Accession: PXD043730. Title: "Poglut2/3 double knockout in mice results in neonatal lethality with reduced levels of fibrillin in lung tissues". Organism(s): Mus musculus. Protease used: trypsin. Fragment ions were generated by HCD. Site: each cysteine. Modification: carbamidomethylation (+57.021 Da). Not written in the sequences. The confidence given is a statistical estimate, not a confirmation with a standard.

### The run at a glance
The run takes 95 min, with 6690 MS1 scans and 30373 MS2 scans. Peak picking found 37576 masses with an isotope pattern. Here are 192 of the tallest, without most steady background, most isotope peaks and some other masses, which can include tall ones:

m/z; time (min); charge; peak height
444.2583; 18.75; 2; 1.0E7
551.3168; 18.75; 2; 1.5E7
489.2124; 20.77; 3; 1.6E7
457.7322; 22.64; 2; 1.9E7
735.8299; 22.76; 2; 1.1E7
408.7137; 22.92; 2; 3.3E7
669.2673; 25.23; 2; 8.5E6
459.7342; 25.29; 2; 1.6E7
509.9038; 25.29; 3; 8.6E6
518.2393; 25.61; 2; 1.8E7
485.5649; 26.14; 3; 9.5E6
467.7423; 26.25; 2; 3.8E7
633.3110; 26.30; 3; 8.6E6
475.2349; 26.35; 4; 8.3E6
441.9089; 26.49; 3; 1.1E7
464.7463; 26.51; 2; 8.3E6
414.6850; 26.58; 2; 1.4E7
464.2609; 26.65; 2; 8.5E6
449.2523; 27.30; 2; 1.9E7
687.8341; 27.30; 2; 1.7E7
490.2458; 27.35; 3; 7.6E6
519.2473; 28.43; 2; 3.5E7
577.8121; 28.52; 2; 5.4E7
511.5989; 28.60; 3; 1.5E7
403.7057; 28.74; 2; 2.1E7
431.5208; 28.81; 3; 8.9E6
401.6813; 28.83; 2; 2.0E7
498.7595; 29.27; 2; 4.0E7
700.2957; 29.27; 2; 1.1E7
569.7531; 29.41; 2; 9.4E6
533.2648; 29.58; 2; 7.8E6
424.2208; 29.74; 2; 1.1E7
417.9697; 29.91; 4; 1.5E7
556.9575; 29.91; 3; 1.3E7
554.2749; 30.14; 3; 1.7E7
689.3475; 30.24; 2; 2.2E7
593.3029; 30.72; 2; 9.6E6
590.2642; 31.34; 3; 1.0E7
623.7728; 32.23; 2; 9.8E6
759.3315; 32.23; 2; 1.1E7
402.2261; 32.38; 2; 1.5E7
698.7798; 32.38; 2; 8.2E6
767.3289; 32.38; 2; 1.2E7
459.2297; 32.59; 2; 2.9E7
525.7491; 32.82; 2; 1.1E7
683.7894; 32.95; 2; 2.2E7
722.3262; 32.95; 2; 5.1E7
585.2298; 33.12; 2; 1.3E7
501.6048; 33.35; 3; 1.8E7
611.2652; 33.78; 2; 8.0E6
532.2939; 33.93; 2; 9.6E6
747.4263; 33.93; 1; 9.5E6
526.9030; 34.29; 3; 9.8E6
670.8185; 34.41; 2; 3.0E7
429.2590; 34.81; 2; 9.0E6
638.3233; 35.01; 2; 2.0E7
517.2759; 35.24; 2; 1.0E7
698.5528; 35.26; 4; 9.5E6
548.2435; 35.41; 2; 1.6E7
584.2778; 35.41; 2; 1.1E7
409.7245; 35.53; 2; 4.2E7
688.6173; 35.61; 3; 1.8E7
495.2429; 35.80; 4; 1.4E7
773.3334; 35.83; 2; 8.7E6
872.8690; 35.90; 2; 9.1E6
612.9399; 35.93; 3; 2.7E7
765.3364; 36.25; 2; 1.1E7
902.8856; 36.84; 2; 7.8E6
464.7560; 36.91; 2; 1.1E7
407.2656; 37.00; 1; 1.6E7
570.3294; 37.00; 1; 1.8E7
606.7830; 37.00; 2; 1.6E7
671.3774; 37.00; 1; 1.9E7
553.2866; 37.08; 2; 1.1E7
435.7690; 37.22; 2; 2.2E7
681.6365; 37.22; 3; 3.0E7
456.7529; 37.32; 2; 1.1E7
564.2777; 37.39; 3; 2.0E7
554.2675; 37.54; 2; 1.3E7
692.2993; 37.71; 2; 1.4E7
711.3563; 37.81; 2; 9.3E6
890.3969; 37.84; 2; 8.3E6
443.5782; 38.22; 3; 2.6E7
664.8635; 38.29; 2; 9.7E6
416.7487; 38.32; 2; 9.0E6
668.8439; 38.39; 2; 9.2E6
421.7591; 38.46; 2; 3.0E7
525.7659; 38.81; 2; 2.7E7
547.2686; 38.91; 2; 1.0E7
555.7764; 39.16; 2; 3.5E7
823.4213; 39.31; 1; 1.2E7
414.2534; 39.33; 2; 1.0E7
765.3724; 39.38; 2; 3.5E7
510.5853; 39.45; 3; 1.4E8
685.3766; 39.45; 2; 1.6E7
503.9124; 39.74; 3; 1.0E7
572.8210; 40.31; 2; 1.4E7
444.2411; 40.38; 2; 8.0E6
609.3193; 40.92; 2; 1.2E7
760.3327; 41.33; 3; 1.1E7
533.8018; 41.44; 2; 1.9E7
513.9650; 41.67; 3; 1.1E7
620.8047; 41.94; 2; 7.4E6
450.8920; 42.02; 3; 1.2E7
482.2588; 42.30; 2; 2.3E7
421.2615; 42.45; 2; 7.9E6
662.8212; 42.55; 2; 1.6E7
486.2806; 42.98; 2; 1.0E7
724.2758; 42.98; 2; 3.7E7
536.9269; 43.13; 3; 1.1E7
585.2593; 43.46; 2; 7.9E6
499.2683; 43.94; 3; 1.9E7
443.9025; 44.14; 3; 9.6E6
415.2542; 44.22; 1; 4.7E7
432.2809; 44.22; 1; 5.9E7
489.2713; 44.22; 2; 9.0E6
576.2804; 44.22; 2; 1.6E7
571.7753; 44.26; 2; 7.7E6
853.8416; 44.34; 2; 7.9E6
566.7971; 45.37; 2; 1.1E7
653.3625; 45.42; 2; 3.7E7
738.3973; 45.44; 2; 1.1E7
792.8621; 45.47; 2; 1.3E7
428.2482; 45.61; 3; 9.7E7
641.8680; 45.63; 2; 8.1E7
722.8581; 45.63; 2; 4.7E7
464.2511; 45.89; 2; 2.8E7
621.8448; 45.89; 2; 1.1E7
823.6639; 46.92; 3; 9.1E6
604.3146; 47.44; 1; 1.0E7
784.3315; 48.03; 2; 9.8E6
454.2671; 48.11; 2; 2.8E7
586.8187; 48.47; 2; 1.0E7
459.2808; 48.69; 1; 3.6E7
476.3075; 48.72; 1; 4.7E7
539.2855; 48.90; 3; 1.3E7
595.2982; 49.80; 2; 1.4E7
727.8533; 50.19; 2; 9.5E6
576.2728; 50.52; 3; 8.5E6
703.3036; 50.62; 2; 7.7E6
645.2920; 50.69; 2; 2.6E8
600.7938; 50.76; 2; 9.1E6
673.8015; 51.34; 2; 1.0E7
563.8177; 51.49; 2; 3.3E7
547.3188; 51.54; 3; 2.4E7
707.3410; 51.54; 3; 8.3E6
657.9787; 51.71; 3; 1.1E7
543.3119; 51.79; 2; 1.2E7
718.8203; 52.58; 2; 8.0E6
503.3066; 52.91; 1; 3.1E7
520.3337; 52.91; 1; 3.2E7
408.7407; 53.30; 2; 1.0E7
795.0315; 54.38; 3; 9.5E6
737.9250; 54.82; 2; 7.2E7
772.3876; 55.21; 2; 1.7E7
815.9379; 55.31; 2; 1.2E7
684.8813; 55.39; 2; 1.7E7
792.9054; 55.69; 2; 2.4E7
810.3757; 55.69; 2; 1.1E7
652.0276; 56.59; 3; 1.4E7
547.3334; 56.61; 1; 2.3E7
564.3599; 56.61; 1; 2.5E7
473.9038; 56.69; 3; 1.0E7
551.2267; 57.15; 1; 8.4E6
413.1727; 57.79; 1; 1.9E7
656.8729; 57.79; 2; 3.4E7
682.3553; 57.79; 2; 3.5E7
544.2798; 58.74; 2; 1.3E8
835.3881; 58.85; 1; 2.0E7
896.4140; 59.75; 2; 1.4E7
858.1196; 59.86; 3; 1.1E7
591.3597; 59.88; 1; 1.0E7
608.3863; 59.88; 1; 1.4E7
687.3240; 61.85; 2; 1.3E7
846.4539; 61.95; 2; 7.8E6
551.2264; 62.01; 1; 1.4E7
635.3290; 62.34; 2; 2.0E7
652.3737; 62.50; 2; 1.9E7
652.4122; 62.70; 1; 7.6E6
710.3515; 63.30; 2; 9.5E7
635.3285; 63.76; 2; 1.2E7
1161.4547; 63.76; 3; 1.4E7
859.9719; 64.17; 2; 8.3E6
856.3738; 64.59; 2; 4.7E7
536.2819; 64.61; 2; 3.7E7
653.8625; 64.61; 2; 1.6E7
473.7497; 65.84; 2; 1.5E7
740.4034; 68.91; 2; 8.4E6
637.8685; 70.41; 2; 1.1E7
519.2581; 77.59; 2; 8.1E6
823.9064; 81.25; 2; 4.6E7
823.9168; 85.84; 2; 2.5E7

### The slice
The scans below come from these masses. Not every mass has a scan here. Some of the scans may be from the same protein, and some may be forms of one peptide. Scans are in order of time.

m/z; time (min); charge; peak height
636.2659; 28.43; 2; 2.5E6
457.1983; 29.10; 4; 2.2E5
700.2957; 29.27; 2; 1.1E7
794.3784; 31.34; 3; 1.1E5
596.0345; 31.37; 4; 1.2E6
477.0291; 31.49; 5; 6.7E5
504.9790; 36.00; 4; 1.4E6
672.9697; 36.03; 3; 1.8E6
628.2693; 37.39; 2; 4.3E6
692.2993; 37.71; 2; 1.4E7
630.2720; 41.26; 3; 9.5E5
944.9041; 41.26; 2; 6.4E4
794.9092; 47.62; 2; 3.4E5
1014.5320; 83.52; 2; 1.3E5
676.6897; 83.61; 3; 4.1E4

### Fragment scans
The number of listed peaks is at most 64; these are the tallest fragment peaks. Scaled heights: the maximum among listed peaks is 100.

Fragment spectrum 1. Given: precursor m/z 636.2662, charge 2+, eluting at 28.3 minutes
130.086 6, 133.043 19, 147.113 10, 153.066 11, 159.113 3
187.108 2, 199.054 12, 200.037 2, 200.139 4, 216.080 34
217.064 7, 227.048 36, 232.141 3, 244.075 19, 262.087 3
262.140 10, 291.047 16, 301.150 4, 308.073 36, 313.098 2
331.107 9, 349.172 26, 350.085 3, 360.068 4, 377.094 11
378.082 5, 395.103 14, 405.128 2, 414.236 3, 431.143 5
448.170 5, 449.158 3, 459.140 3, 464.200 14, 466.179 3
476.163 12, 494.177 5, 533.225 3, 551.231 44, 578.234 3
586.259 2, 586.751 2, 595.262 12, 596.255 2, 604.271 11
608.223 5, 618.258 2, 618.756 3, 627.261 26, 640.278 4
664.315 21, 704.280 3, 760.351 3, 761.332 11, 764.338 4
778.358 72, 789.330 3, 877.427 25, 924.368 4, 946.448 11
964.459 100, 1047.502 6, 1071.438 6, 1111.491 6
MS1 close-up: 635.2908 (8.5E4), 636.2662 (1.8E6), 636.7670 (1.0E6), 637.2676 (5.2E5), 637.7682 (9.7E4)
Candidates, best first:
1. CM[+15.9949]SVNLSDSDK - very high
Protein: Gremlin-2 (Grem2, O88273)
Marked peaks:
  130.086 y1-NH3
  133.043 a1
  147.113 y1
  159.113 internal-SV-CO
  187.108 internal-SV
  244.075 b2-CH4SO
  262.140 y2
  301.150 internal-SVN
  308.073 b2
  331.107 b3-CH4SO
  349.172 y3
  377.094 b3-H2O
  395.103 b3
  405.128 internal-SDSD
  414.236 internal-SVNL
  464.200 y4
  466.179 a4
  476.163 b4-H2O
  494.177 b4
  533.225 y5-H2O
  551.231 y5
  604.271 p-CH4SO 2+
  627.261 p-H2O 2+
  664.315 y6
  704.280 b6-NH3
  760.351 y7-H2O
  761.332 y7-NH3
  778.358 y7
  877.427 y8
  946.448 y9-H2O
  964.459 y9
  1047.502 y10-CH4SO
  1111.491 y10

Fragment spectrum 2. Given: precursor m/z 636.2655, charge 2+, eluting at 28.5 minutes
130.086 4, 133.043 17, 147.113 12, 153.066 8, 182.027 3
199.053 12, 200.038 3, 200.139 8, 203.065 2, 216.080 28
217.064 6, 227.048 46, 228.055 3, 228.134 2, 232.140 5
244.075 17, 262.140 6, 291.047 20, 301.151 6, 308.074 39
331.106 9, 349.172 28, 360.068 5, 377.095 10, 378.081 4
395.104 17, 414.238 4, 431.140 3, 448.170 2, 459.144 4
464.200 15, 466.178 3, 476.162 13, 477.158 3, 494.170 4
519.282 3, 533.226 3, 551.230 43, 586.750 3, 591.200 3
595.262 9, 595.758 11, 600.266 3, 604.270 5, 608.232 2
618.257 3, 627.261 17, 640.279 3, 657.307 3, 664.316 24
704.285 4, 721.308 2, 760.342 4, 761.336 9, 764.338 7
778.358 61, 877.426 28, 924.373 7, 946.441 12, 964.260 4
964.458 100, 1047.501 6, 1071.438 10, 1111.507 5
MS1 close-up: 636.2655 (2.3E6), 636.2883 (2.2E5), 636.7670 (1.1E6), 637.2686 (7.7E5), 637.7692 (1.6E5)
Same precursor as scan 1 and at about the same time. Shared peaks include scan 1's y2, y3, y4, y5, y6, y7, y8 and y9.
Candidates, best first:
1. CM[+15.9949]SVNLSDSDK - very high
Protein: Gremlin-2 (Grem2, O88273)
Marked peaks:
  130.086 y1-NH3
  133.043 a1
  147.113 y1
  200.139 internal-NL-CO
  203.065 internal-SD
  228.134 internal-NL
  244.075 b2-CH4SO
  262.140 y2
  301.151 internal-SVN
  308.074 b2
  331.106 b3-CH4SO
  349.172 y3
  377.095 b3-H2O
  395.104 b3
  414.238 internal-SVNL
  464.200 y4
  466.178 a4
  476.162 b4-H2O
  494.170 b4
  533.226 y5-H2O
  551.230 y5
  604.270 p-CH4SO 2+
  627.261 p-H2O 2+
  657.307 b6-CH4SO
  664.316 y6
  721.308 b6
  760.342 y7-H2O
  761.336 y7-NH3
  778.358 y7
  877.426 y8
  946.441 y9-H2O
  964.458 y9
  1047.501 y10-CH4SO

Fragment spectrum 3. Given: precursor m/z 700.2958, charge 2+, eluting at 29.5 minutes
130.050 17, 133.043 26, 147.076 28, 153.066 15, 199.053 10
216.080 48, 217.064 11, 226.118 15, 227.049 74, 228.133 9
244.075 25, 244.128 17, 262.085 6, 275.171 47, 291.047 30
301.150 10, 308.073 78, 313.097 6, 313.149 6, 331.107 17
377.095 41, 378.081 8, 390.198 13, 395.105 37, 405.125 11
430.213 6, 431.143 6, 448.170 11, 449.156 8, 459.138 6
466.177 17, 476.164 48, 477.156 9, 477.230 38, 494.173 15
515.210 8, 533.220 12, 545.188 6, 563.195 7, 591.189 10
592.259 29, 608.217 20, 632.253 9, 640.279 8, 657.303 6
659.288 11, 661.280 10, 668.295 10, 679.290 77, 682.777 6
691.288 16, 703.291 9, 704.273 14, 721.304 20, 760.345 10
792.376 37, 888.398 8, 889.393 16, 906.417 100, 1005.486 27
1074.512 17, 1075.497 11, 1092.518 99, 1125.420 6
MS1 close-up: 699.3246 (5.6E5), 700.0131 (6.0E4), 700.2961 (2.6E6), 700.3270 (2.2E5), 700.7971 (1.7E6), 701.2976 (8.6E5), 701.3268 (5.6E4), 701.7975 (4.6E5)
Compared with scan 1, the neutral mass is about 128.06 Da heavier. The peaks in common include scan 1's b2, b3 and b4. Shifted by that mass: that scan's y1 to 275.171 (y2 here), y2 to 390.198 (y3 here), y3 to 477.230 (y4 here), y4 to 592.259 (y5 here), y5 to 679.290 (y6 here).
Candidates, best first:
1. CM[+15.9949]SVNLSDSDKQ - very high
Protein: Gremlin-2 (Grem2, O88273)
Marked peaks:
  130.050 y1-NH3
  133.043 a1
  147.076 y1
  228.133 internal-NL
  244.075 b2-CH4SO
  244.128 internal-DK
  275.171 y2
  301.150 internal-SVN
  308.073 b2
  331.107 b3-CH4SO
  377.095 b3-H2O
  390.198 y3
  395.105 b3
  405.125 internal-SDSD
  466.177 a4
  476.164 b4-H2O
  477.230 y4
  494.173 b4
  591.189 b5-NH3
  592.259 y5
  608.217 b5
  657.303 b6-CH4SO
  661.280 y6-H2O
  668.295 p-CH4SO 2+
  679.290 y6
  691.288 p-H2O 2+
  703.291 b6-H2O
  704.273 b6-NH3
  721.304 b6
  792.376 y7
  888.398 y8-H2O
  889.393 y8-NH3
  906.417 y8
  1005.486 y9
  1074.512 y10-H2O
  1075.497 y10-NH3
  1092.518 y10
  1125.420 b10

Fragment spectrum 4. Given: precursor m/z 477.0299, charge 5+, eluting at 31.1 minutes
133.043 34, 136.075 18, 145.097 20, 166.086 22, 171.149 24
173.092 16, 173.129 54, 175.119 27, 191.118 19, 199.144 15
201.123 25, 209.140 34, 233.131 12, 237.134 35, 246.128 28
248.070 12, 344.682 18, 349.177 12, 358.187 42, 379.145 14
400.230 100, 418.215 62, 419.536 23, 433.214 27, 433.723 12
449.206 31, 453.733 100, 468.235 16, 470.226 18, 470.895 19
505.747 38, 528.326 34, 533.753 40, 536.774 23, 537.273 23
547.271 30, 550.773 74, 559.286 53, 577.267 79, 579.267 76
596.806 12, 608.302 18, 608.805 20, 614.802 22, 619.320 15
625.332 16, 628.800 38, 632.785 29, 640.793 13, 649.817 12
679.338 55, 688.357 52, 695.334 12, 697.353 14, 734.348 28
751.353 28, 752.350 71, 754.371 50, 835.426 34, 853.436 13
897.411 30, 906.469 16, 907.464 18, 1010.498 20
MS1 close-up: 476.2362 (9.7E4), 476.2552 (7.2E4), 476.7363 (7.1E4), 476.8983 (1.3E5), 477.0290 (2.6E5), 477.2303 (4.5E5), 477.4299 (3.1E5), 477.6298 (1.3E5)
Candidates, best first:
1. HVKKEEDSFQSCAFCKPQR - very high
Protein: Gremlin-2 (Grem2, O88273)
Marked peaks:
  133.043 imm. C(cam)
  175.119 y1
  209.140 a2
  237.134 b2
  344.682 y5 2+
  379.145 internal-CAF
  400.230 y3
  418.215 y6 2+
  433.723 b7 2+
  453.733 y7 2+
  468.235 b8-H2O 2+
  528.326 y4
  533.753 y8 2+
  550.773 b9 2+
  577.267 y9 2+
  614.802 b10 2+
  632.785 y10-NH3 2+
  688.357 y5
  835.426 y6
  906.469 y7

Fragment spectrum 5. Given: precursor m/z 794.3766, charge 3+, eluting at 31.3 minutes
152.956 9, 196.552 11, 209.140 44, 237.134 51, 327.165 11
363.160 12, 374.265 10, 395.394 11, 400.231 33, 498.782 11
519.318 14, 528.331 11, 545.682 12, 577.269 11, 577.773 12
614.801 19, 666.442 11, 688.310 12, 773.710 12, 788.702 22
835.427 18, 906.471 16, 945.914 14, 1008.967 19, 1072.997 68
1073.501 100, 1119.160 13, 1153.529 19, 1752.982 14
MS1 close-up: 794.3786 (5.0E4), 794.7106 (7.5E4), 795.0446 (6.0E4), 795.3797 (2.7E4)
Same neutral mass as scan 4, at another charge and at about the same time. Shared peaks include that scan's b2, b10 2+, y3, y4, y6, y7 and y9 2+.
Candidates, best first:
1. HVKKEEDSFQSCAFCKPQR - high
Protein: Gremlin-2 (Grem2, O88273)
Marked peaks:
  209.140 a2
  237.134 b2
  400.231 y3
  528.331 y4
  577.269 y9 2+
  577.773 y9 2+ M+1
  614.801 b10 2+
  788.702 p-NH3 3+
  835.427 y6
  906.471 y7
  1008.967 y16 2+
  1072.997 y17 2+
  1073.501 y17 2+ M+1
  1153.529 y9

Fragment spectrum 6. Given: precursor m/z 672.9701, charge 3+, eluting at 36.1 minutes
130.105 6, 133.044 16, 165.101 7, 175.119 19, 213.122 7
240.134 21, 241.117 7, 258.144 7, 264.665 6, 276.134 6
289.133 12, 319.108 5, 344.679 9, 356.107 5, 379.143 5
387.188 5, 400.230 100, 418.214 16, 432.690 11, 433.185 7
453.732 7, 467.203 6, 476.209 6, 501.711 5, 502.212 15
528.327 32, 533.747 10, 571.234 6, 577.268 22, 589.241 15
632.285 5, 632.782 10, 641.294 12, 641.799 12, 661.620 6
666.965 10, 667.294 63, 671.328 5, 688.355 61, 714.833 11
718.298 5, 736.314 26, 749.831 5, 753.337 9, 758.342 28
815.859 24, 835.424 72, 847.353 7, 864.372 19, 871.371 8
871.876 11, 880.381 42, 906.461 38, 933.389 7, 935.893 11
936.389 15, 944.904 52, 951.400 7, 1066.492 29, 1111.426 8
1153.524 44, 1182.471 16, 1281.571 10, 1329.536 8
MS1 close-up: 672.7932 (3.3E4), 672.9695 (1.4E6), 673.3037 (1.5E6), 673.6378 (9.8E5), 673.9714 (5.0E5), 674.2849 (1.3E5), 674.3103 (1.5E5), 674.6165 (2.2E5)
Against scan 5, the neutral mass is about 364.22 Da lighter. Shared peaks include scan 5's y3, y4, y6, y7, y9 and y9 2+. Shifted by that mass, divided by the ion's charge: that scan's b10 2+ to 432.690 (b7 2+ here).
Candidates, best first:
1. KEEDSFQSCAFCKPQR - very high
Protein: Gremlin-2 (Grem2, O88273)
Marked peaks:
  133.044 imm. C(cam)
  175.119 y1
  240.134 b2-H2O
  241.117 b2-NH3
  258.144 b2
  264.665 y4 2+
  276.134 internal-FQ
  289.133 internal-CK
  319.108 internal-SCA
  344.679 y5 2+
  379.143 internal-CAF
  387.188 b3
  400.230 y3
  418.214 y6 2+
  432.690 b7 2+
  453.732 y7 2+
  467.203 b8-H2O 2+
  476.209 b8 2+
  502.212 b4
  528.327 y4
  533.747 y8 2+
  571.234 b5-H2O
  577.268 y9 2+
  589.241 b5
  632.285 y10-H2O 2+
  632.782 y10-NH3 2+
  641.294 y10 2+
  641.799 y10 2+ M+1
  666.965 p-H2O 3+
  667.294 p-NH3 3+
  671.328 y5-NH3
  688.355 y5
  714.833 y11 2+
  718.298 b6-H2O
  736.314 b6
  749.831 y12-NH3 2+
  758.342 y12 2+
  815.859 y13 2+
  835.424 y6
  847.353 b7-NH3
  864.372 b7
  871.371 y14-H2O 2+
  871.876 y14-NH3 2+
  880.381 y14 2+
  906.461 y7
  933.389 b8-H2O
  935.893 y15-H2O 2+
  936.389 y15-NH3 2+
  944.904 y15 2+
  951.400 b8
  1066.492 y8
  1111.426 b9
  1153.524 y9
  1182.471 b10
  1281.571 y10
  1329.536 b11

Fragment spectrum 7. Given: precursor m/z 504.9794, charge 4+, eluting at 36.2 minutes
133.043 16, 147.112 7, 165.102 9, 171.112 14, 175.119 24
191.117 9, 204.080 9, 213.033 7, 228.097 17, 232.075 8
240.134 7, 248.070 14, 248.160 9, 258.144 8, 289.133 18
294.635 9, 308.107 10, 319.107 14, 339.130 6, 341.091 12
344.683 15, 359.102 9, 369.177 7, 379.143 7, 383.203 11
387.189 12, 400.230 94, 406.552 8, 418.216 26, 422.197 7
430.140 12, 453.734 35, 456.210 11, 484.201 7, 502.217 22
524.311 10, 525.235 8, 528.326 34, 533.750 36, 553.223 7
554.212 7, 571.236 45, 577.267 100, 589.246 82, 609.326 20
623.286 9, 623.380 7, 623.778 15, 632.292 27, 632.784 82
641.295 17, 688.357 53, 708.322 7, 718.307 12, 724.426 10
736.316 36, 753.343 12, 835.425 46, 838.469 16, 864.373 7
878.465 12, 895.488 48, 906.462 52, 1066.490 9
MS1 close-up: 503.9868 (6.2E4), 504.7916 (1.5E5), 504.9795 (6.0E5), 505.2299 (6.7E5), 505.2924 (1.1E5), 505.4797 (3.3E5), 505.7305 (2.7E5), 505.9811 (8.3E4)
The same neutral mass as scan 6, in a different charge state and at about the same time. Shared peaks include scan 6's y6, y6 2+, y7, y7 2+, y8, y8 2+, y9 2+ and y10 2+.
Candidates, best first:
1. KEEDSFQSCAFCKPQR - very high
Protein: Gremlin-2 (Grem2, O88273)
Marked peaks:
  133.043 imm. C(cam)
  175.119 y1
  204.080 internal-CA-CO
  232.075 internal-CA
  240.134 b2-H2O
  248.070 internal-SC
  258.144 b2
  289.133 internal-CK
  308.107 internal-FC
  319.107 internal-SCA
  344.683 y5 2+
  369.177 b3-H2O
  379.143 internal-CAF
  383.203 y3-NH3
  387.189 b3
  400.230 y3
  418.216 y6 2+
  453.734 y7 2+
  484.201 b4-H2O
  502.217 b4
  525.235 y8-NH3 2+
  528.326 y4
  533.750 y8 2+
  571.236 b5-H2O
  577.267 y9 2+
  589.246 b5
  632.292 y10-H2O 2+
  632.784 y10-NH3 2+
  641.295 y10 2+
  688.357 y5
  708.322 a6
  718.307 b6-H2O
  736.316 b6
  835.425 y6
  864.373 b7
  906.462 y7
  1066.490 y8

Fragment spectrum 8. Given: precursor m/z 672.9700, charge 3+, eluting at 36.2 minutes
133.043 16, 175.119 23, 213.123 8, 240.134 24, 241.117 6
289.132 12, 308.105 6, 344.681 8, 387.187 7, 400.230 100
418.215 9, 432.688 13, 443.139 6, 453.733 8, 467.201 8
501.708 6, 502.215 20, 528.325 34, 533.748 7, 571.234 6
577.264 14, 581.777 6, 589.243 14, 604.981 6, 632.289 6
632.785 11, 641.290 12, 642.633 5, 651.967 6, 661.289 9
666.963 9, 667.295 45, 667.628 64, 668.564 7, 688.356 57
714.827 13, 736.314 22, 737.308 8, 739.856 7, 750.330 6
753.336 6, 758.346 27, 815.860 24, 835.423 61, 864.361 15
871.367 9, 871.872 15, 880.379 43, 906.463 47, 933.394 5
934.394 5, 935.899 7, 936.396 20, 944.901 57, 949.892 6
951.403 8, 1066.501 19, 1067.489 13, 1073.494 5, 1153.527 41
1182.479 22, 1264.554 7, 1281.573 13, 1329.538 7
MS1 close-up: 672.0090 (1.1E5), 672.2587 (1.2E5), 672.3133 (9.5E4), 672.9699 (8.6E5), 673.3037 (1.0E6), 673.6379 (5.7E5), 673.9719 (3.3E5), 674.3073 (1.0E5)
The same precursor as scan 6 and at about the same time. Shared peaks include that scan's y9 2+, y10, y10 2+, y11 2+, y12 2+, y13 2+, y14 2+ and y15 2+.
Candidates, best first:
1. KEEDSFQSCAFCKPQR - very high
Protein: Gremlin-2 (Grem2, O88273)
Marked peaks:
  133.043 imm. C(cam)
  175.119 y1
  240.134 b2-H2O
  241.117 b2-NH3
  289.132 internal-CK
  308.105 internal-FC
  344.681 y5 2+
  387.187 b3
  400.230 y3
  418.215 y6 2+
  432.688 b7 2+
  453.733 y7 2+
  467.201 b8-H2O 2+
  502.215 b4
  528.325 y4
  533.748 y8 2+
  571.234 b5-H2O
  577.264 y9 2+
  589.243 b5
  632.289 y10-H2O 2+
  632.785 y10-NH3 2+
  641.290 y10 2+
  666.963 p-H2O 3+
  667.295 p-NH3 3+
  667.628 p-NH3 3+ M+1
  688.356 y5
  714.827 y11 2+
  736.314 b6
  758.346 y12 2+
  815.860 y13 2+
  835.423 y6
  864.361 b7
  871.367 y14-H2O 2+
  871.872 y14-NH3 2+
  880.379 y14 2+
  906.463 y7
  933.394 b8-H2O
  934.394 b8-H2O M+1
  935.899 y15-H2O 2+
  936.396 y15-NH3 2+
  944.901 y15 2+
  951.403 b8
  1066.501 y8
  1153.527 y9
  1182.479 b10
  1264.554 y10-NH3
  1281.573 y10
  1329.538 b11

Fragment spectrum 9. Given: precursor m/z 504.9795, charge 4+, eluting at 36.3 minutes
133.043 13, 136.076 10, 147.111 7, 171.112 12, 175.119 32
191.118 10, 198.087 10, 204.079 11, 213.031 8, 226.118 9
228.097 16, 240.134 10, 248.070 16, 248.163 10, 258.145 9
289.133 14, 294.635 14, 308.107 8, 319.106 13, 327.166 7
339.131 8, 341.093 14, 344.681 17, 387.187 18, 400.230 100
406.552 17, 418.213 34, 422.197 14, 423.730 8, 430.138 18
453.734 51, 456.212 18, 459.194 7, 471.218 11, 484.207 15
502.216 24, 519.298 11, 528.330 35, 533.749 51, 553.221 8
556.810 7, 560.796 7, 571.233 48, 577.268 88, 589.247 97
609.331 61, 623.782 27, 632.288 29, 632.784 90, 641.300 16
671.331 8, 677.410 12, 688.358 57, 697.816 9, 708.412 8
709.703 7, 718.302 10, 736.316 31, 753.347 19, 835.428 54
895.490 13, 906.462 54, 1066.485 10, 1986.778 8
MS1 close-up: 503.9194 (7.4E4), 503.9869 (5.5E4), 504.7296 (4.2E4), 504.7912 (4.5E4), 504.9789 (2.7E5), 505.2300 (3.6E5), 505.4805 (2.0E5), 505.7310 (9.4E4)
Same precursor as scan 7 and at about the same time. The peaks in common include scan 7's y6, y6 2+, y7, y7 2+, y8, y8 2+, y9 2+ and y10 2+.
Candidates, best first:
1. KEEDSFQSCAFCKPQR - very high
Protein: Gremlin-2 (Grem2, O88273)
Marked peaks:
  133.043 imm. C(cam)
  175.119 y1
  226.118 internal-PQ
  240.134 b2-H2O
  248.070 internal-SC
  258.145 b2
  289.133 internal-CK
  308.107 internal-FC
  319.106 internal-SCA
  344.681 y5 2+
  387.187 b3
  400.230 y3
  418.213 y6 2+
  453.734 y7 2+
  484.207 b4-H2O
  502.216 b4
  528.330 y4
  533.749 y8 2+
  571.233 b5-H2O
  577.268 y9 2+
  589.247 b5
  632.288 y10-H2O 2+
  632.784 y10-NH3 2+
  641.300 y10 2+
  671.331 y5-NH3
  688.358 y5
  718.302 b6-H2O
  736.316 b6
  835.428 y6
  906.462 y7
  1066.485 y8

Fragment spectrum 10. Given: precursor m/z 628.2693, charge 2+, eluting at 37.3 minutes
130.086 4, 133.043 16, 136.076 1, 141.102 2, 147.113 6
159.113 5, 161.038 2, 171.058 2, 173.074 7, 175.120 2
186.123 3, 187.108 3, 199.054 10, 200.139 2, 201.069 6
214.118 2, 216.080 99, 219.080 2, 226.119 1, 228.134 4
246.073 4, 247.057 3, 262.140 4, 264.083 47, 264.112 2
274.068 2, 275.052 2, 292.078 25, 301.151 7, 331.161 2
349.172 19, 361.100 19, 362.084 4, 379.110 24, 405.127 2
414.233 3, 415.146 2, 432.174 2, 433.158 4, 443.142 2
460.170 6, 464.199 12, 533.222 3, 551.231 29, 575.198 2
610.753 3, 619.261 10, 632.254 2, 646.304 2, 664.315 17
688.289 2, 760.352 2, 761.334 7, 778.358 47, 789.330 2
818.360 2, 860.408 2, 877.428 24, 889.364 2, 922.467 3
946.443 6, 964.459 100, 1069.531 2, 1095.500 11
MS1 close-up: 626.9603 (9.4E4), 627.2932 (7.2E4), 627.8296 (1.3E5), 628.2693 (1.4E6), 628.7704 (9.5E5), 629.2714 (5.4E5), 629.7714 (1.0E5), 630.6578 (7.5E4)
Against scan 2, this peptide measures about 15.99 Da lighter. Recurring here: scan 2's y2, y3, y4, y5, y6, y7, y8 and y9. Shifted by that mass: that scan's b2 to 292.078, b3 to 379.110.
Candidates, best first:
1. CMSVNLSDSDK - very high
Protein: Gremlin-2 (Grem2, O88273)
Marked peaks:
  130.086 y1-NH3
  133.043 a1
  147.113 y1
  159.113 internal-SV-CO
  186.123 internal-VN-CO
  187.108 internal-SV
  200.139 internal-NL-CO
  201.069 internal-MS-H2O
  214.118 internal-VN
  219.080 internal-MS
  228.134 internal-NL
  262.140 y2
  264.083 a2
  274.068 b2-H2O
  292.078 b2
  301.151 internal-SVN
  331.161 y3-H2O
  349.172 y3
  361.100 b3-H2O
  379.110 b3
  405.127 internal-SDSD
  414.233 internal-SVNL
  460.170 b4-H2O
  464.199 y4
  533.222 y5-H2O
  551.231 y5
  575.198 b5-NH3
  619.261 p-H2O 2+
  646.304 y6-H2O
  664.315 y6
  760.352 y7-H2O
  761.334 y7-NH3
  778.358 y7
  860.408 y8-NH3
  877.428 y8
  946.443 y9-H2O
  964.459 y9
  1095.500 y10

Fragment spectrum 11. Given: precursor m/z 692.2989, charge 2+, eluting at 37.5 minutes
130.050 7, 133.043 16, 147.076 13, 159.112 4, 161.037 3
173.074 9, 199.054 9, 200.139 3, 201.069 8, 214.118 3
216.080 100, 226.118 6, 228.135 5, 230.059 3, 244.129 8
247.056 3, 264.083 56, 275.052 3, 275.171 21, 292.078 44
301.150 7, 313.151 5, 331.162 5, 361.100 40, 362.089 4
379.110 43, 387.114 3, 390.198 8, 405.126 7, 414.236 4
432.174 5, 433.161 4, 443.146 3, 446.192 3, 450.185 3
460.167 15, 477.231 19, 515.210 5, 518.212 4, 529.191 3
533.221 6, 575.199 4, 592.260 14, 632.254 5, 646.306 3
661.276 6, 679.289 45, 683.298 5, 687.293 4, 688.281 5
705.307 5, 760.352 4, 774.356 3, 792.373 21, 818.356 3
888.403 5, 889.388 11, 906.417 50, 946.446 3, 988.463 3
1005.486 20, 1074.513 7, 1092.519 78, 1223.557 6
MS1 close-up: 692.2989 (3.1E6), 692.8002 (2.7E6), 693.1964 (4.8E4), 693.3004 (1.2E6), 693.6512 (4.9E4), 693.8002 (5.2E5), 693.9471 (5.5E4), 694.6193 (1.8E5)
Relative to scan 3, the neutral mass is about 15.99 Da lighter. The peaks in common include that scan's y3, y4, y5, y6, y7, y8, y9 and y10. Shifted by that mass: scan 3's b2 to 292.078, b3 to 379.110, b6 to 705.307.
Candidates, best first:
1. CMSVNLSDSDKQ - very high
Protein: Gremlin-2 (Grem2, O88273)
Marked peaks:
  130.050 y1-NH3
  133.043 a1
  147.076 y1
  200.139 internal-NL-CO
  214.118 internal-VN
  228.135 internal-NL
  244.129 internal-DK
  264.083 a2
  275.171 y2
  292.078 b2
  301.150 internal-SVN
  313.151 internal-SDK-H2O
  331.162 internal-SDK
  361.100 b3-H2O
  379.110 b3
  390.198 y3
  405.126 internal-SDSD
  414.236 internal-SVNL
  460.167 b4-H2O
  477.231 y4
  575.199 b5-NH3
  592.260 y5
  661.276 y6-H2O
  679.289 y6
  683.298 p-H2O 2+
  687.293 b6-H2O
  688.281 b6-NH3
  705.307 b6
  774.356 y7-H2O
  792.373 y7
  888.403 y8-H2O
  889.388 y8-NH3
  906.417 y8
  988.463 y9-NH3
  1005.486 y9
  1074.513 y10-H2O
  1092.519 y10
  1223.557 y11

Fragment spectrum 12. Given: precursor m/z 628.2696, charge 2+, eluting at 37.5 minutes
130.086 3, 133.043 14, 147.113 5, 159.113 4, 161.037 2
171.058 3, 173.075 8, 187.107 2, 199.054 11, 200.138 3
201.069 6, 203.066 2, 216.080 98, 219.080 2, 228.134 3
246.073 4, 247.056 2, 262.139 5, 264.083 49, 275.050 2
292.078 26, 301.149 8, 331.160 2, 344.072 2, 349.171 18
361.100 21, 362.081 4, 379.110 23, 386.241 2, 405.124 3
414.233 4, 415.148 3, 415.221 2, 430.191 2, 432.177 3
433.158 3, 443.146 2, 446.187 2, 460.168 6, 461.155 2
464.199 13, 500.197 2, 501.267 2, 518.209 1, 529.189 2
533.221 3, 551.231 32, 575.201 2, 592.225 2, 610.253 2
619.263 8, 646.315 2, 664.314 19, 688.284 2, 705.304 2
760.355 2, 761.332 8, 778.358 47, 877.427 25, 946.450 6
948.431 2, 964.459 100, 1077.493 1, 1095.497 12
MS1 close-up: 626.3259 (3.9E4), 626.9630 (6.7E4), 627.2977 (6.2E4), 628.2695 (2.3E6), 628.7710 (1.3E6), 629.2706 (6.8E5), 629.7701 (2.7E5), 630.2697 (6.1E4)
The same precursor as scan 10 and at about the same time. Shared peaks include that scan's y3, y4, y5, y6, y7, y8, y9 and y10.
Candidates, best first:
1. CMSVNLSDSDK - very high
Protein: Gremlin-2 (Grem2, O88273)
Marked peaks:
  130.086 y1-NH3
  133.043 a1
  147.113 y1
  159.113 internal-SV-CO
  187.107 internal-SV
  200.138 internal-NL-CO
  201.069 internal-MS-H2O
  203.066 internal-SD
  219.080 internal-MS
  228.134 internal-NL
  262.139 y2
  264.083 a2
  292.078 b2
  301.149 internal-SVN
  331.160 y3-H2O
  349.171 y3
  361.100 b3-H2O
  379.110 b3
  405.124 internal-SDSD
  414.233 internal-SVNL
  430.191 internal-NLSD
  446.187 y4-H2O
  460.168 b4-H2O
  464.199 y4
  533.221 y5-H2O
  551.231 y5
  575.201 b5-NH3
  592.225 b5
  619.263 p-H2O 2+
  664.314 y6
  688.284 b6-NH3
  705.304 b6
  760.355 y7-H2O
  761.332 y7-NH3
  778.358 y7
  877.427 y8
  946.450 y9-H2O
  964.459 y9
  1077.493 y10-H2O
  1095.497 y10

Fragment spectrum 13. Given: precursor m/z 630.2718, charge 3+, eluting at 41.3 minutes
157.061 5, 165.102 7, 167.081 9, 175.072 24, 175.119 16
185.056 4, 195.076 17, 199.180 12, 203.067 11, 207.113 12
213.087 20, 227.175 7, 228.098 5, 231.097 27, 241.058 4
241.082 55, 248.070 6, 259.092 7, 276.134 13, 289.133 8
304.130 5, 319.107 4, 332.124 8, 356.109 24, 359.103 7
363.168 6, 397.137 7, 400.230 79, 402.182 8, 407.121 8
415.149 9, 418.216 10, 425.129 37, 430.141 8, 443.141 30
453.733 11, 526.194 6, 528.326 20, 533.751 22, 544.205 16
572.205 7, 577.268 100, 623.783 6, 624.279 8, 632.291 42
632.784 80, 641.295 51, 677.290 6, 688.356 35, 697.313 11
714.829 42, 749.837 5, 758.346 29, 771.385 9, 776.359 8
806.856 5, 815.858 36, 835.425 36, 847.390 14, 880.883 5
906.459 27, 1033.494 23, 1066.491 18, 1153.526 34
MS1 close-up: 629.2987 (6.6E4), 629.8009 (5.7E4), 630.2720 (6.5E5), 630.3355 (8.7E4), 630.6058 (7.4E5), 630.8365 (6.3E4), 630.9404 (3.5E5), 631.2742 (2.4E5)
Against scan 8, the neutral mass is about 128.09 Da lighter. Shared peaks include scan 8's y8, y8 2+, y9, y9 2+, y10 2+, y11 2+, y12 2+ and y13 2+. Moved by the same mass: scan 8's b3 to 259.092 (b2 here).
Candidates, best first:
1. EEDSFQSCAFCKPQR - very high
Protein: Gremlin-2 (Grem2, O88273)
Marked peaks:
  175.072 internal-DS-CO
  175.119 y1
  185.056 internal-DS-H2O
  203.067 internal-DS
  231.097 a2
  241.082 b2-H2O
  248.070 internal-SC
  259.092 b2
  276.134 internal-FQ
  289.133 internal-CK
  319.107 internal-SCA
  356.109 b3-H2O
  363.168 internal-SFQ
  400.230 y3
  418.216 y6 2+
  443.141 b4-H2O
  453.733 y7 2+
  528.326 y4
  533.751 y8 2+
  577.268 y9 2+
  632.291 y10-H2O 2+
  632.784 y10-NH3 2+
  641.295 y10 2+
  688.356 y5
  714.829 y11 2+
  749.837 y12-NH3 2+
  758.346 y12 2+
  806.856 y13-H2O 2+
  815.858 y13 2+
  835.425 y6
  906.459 y7
  1066.491 y8
  1153.526 y9

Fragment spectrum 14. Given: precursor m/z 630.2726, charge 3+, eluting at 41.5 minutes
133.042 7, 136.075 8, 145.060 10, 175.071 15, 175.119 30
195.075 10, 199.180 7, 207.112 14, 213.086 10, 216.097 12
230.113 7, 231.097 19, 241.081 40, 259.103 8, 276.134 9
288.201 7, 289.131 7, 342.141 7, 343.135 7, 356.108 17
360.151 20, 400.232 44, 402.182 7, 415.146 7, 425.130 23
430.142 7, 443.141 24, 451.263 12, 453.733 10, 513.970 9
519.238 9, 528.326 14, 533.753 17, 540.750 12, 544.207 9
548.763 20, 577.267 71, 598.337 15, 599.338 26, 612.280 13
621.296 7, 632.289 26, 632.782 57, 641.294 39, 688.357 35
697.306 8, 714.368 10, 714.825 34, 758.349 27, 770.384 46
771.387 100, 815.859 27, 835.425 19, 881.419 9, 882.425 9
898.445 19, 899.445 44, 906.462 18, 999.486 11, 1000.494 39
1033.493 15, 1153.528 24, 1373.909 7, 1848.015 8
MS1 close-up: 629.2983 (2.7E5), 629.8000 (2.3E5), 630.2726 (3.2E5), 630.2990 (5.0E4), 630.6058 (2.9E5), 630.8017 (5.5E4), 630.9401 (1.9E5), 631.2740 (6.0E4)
The same precursor as scan 13 and at about the same time. Recurring here: scan 13's y7 2+, y8 2+, y9, y9 2+, y10 2+, y11 2+, y12 2+ and y13 2+.
Candidates, best first:
1. EEDSFQSCAFCKPQR - very high
Protein: Gremlin-2 (Grem2, O88273)
Marked peaks:
  133.042 imm. C(cam)
  175.119 y1
  216.097 internal-QS
  231.097 a2
  241.081 b2-H2O
  276.134 internal-FQ
  289.131 internal-CK
  356.108 b3-H2O
  400.232 y3
  443.141 b4-H2O
  453.733 y7 2+
  528.326 y4
  533.753 y8 2+
  577.267 y9 2+
  632.289 y10-H2O 2+
  632.782 y10-NH3 2+
  641.294 y10 2+
  688.357 y5
  714.825 y11 2+
  758.349 y12 2+
  815.859 y13 2+
  835.425 y6
  906.462 y7
  1153.528 y9
Looks chimeric with: SGNTQGDFYIR/2 at m/z 629.30, with b2 145.060, b3 259.103, y2 288.201, b4 360.151, y3 451.263, y4 598.337, y6 770.384, y7 898.445, y8 999.486

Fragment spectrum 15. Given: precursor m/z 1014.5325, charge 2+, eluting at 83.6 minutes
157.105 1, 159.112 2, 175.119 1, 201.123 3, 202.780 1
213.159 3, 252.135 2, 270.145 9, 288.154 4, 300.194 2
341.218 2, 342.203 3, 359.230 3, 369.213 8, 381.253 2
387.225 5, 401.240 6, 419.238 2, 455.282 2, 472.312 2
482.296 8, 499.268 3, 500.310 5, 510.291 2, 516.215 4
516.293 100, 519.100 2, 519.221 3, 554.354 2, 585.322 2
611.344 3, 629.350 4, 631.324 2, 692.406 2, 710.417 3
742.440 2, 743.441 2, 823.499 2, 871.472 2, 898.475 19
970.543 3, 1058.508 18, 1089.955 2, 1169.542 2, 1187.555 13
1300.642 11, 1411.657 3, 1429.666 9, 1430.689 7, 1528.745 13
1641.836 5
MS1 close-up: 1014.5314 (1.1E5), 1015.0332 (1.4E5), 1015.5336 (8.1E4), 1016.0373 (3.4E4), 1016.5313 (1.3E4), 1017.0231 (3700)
Candidates, best first:
1. VTSVIVELECPGLDPPFR - very high
Protein: Gremlin-2 (Grem2, O88273)
Marked peaks:
  175.119 y1
  201.123 b2
  213.159 internal-VI
  270.145 b3-H2O
  288.154 b3
  342.203 internal-IVE
  359.230 a4
  369.213 b4-H2O
  387.225 b4
  401.240 internal-TSVI
  419.238 y3
  472.312 a5
  482.296 b5-H2O
  499.268 y4-NH3
  500.310 b5
  516.293 y4
  631.324 y5
  710.417 b7-H2O
  823.499 b8-H2O
  898.475 y8
  970.543 b9
  1058.508 y9
  1169.542 y10-H2O
  1187.555 y10
  1300.642 y11
  1411.657 y12-H2O
  1429.666 y12
  1528.745 y13
  1641.836 y14

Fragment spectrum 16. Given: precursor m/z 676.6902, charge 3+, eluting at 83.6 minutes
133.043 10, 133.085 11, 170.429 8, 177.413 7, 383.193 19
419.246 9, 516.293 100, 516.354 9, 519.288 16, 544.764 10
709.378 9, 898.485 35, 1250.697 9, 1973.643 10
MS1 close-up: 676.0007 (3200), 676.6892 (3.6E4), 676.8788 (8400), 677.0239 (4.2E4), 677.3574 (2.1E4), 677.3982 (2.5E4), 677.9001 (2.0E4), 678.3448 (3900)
Same neutral mass as scan 15, at another charge and at about the same time. The peaks in common include scan 15's y3, y4 and y8.
Candidates, best first:
1. VTSVIVELECPGLDPPFR - low
Protein: Gremlin-2 (Grem2, O88273), if the peptide is right
Marked peaks:
  133.043 imm. C(cam)
  383.193 internal-PGLD
  419.246 y3
  516.293 y4
  898.485 y8

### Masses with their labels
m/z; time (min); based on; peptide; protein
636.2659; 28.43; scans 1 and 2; CM[+15.9949]SVNLSDSDK; Grem2
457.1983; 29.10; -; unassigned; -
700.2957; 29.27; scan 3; CM[+15.9949]SVNLSDSDKQ; Grem2
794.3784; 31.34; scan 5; HVKKEEDSFQSCAFCKPQR; Grem2
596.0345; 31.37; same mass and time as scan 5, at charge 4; HVKKEEDSFQSCAFCKPQR; Grem2
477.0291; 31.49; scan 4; HVKKEEDSFQSCAFCKPQR; Grem2
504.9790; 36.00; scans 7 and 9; KEEDSFQSCAFCKPQR; Grem2
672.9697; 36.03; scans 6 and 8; KEEDSFQSCAFCKPQR; Grem2
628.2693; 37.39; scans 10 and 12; CMSVNLSDSDK; Grem2
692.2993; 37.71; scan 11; CMSVNLSDSDKQ; Grem2
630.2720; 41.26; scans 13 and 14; EEDSFQSCAFCKPQR; Grem2
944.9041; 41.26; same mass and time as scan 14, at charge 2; EEDSFQSCAFCKPQR; Grem2
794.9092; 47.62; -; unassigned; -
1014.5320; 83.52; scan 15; VTSVIVELECPGLDPPFR; Grem2
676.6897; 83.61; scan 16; VTSVIVELECPGLDPPFR (uncertain); Grem2, if the peptide is right

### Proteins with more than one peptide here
- Scans 1, 2, 3, 4, 5, 6, 7, 8, 9, 10, 11, 12, 13, 14 and 15: 6 peptides of Gremlin-2 (Grem2, O88273). These scans cover residues 109-145 and 157-168 of its 168 residues. Scan 16 may belong here too.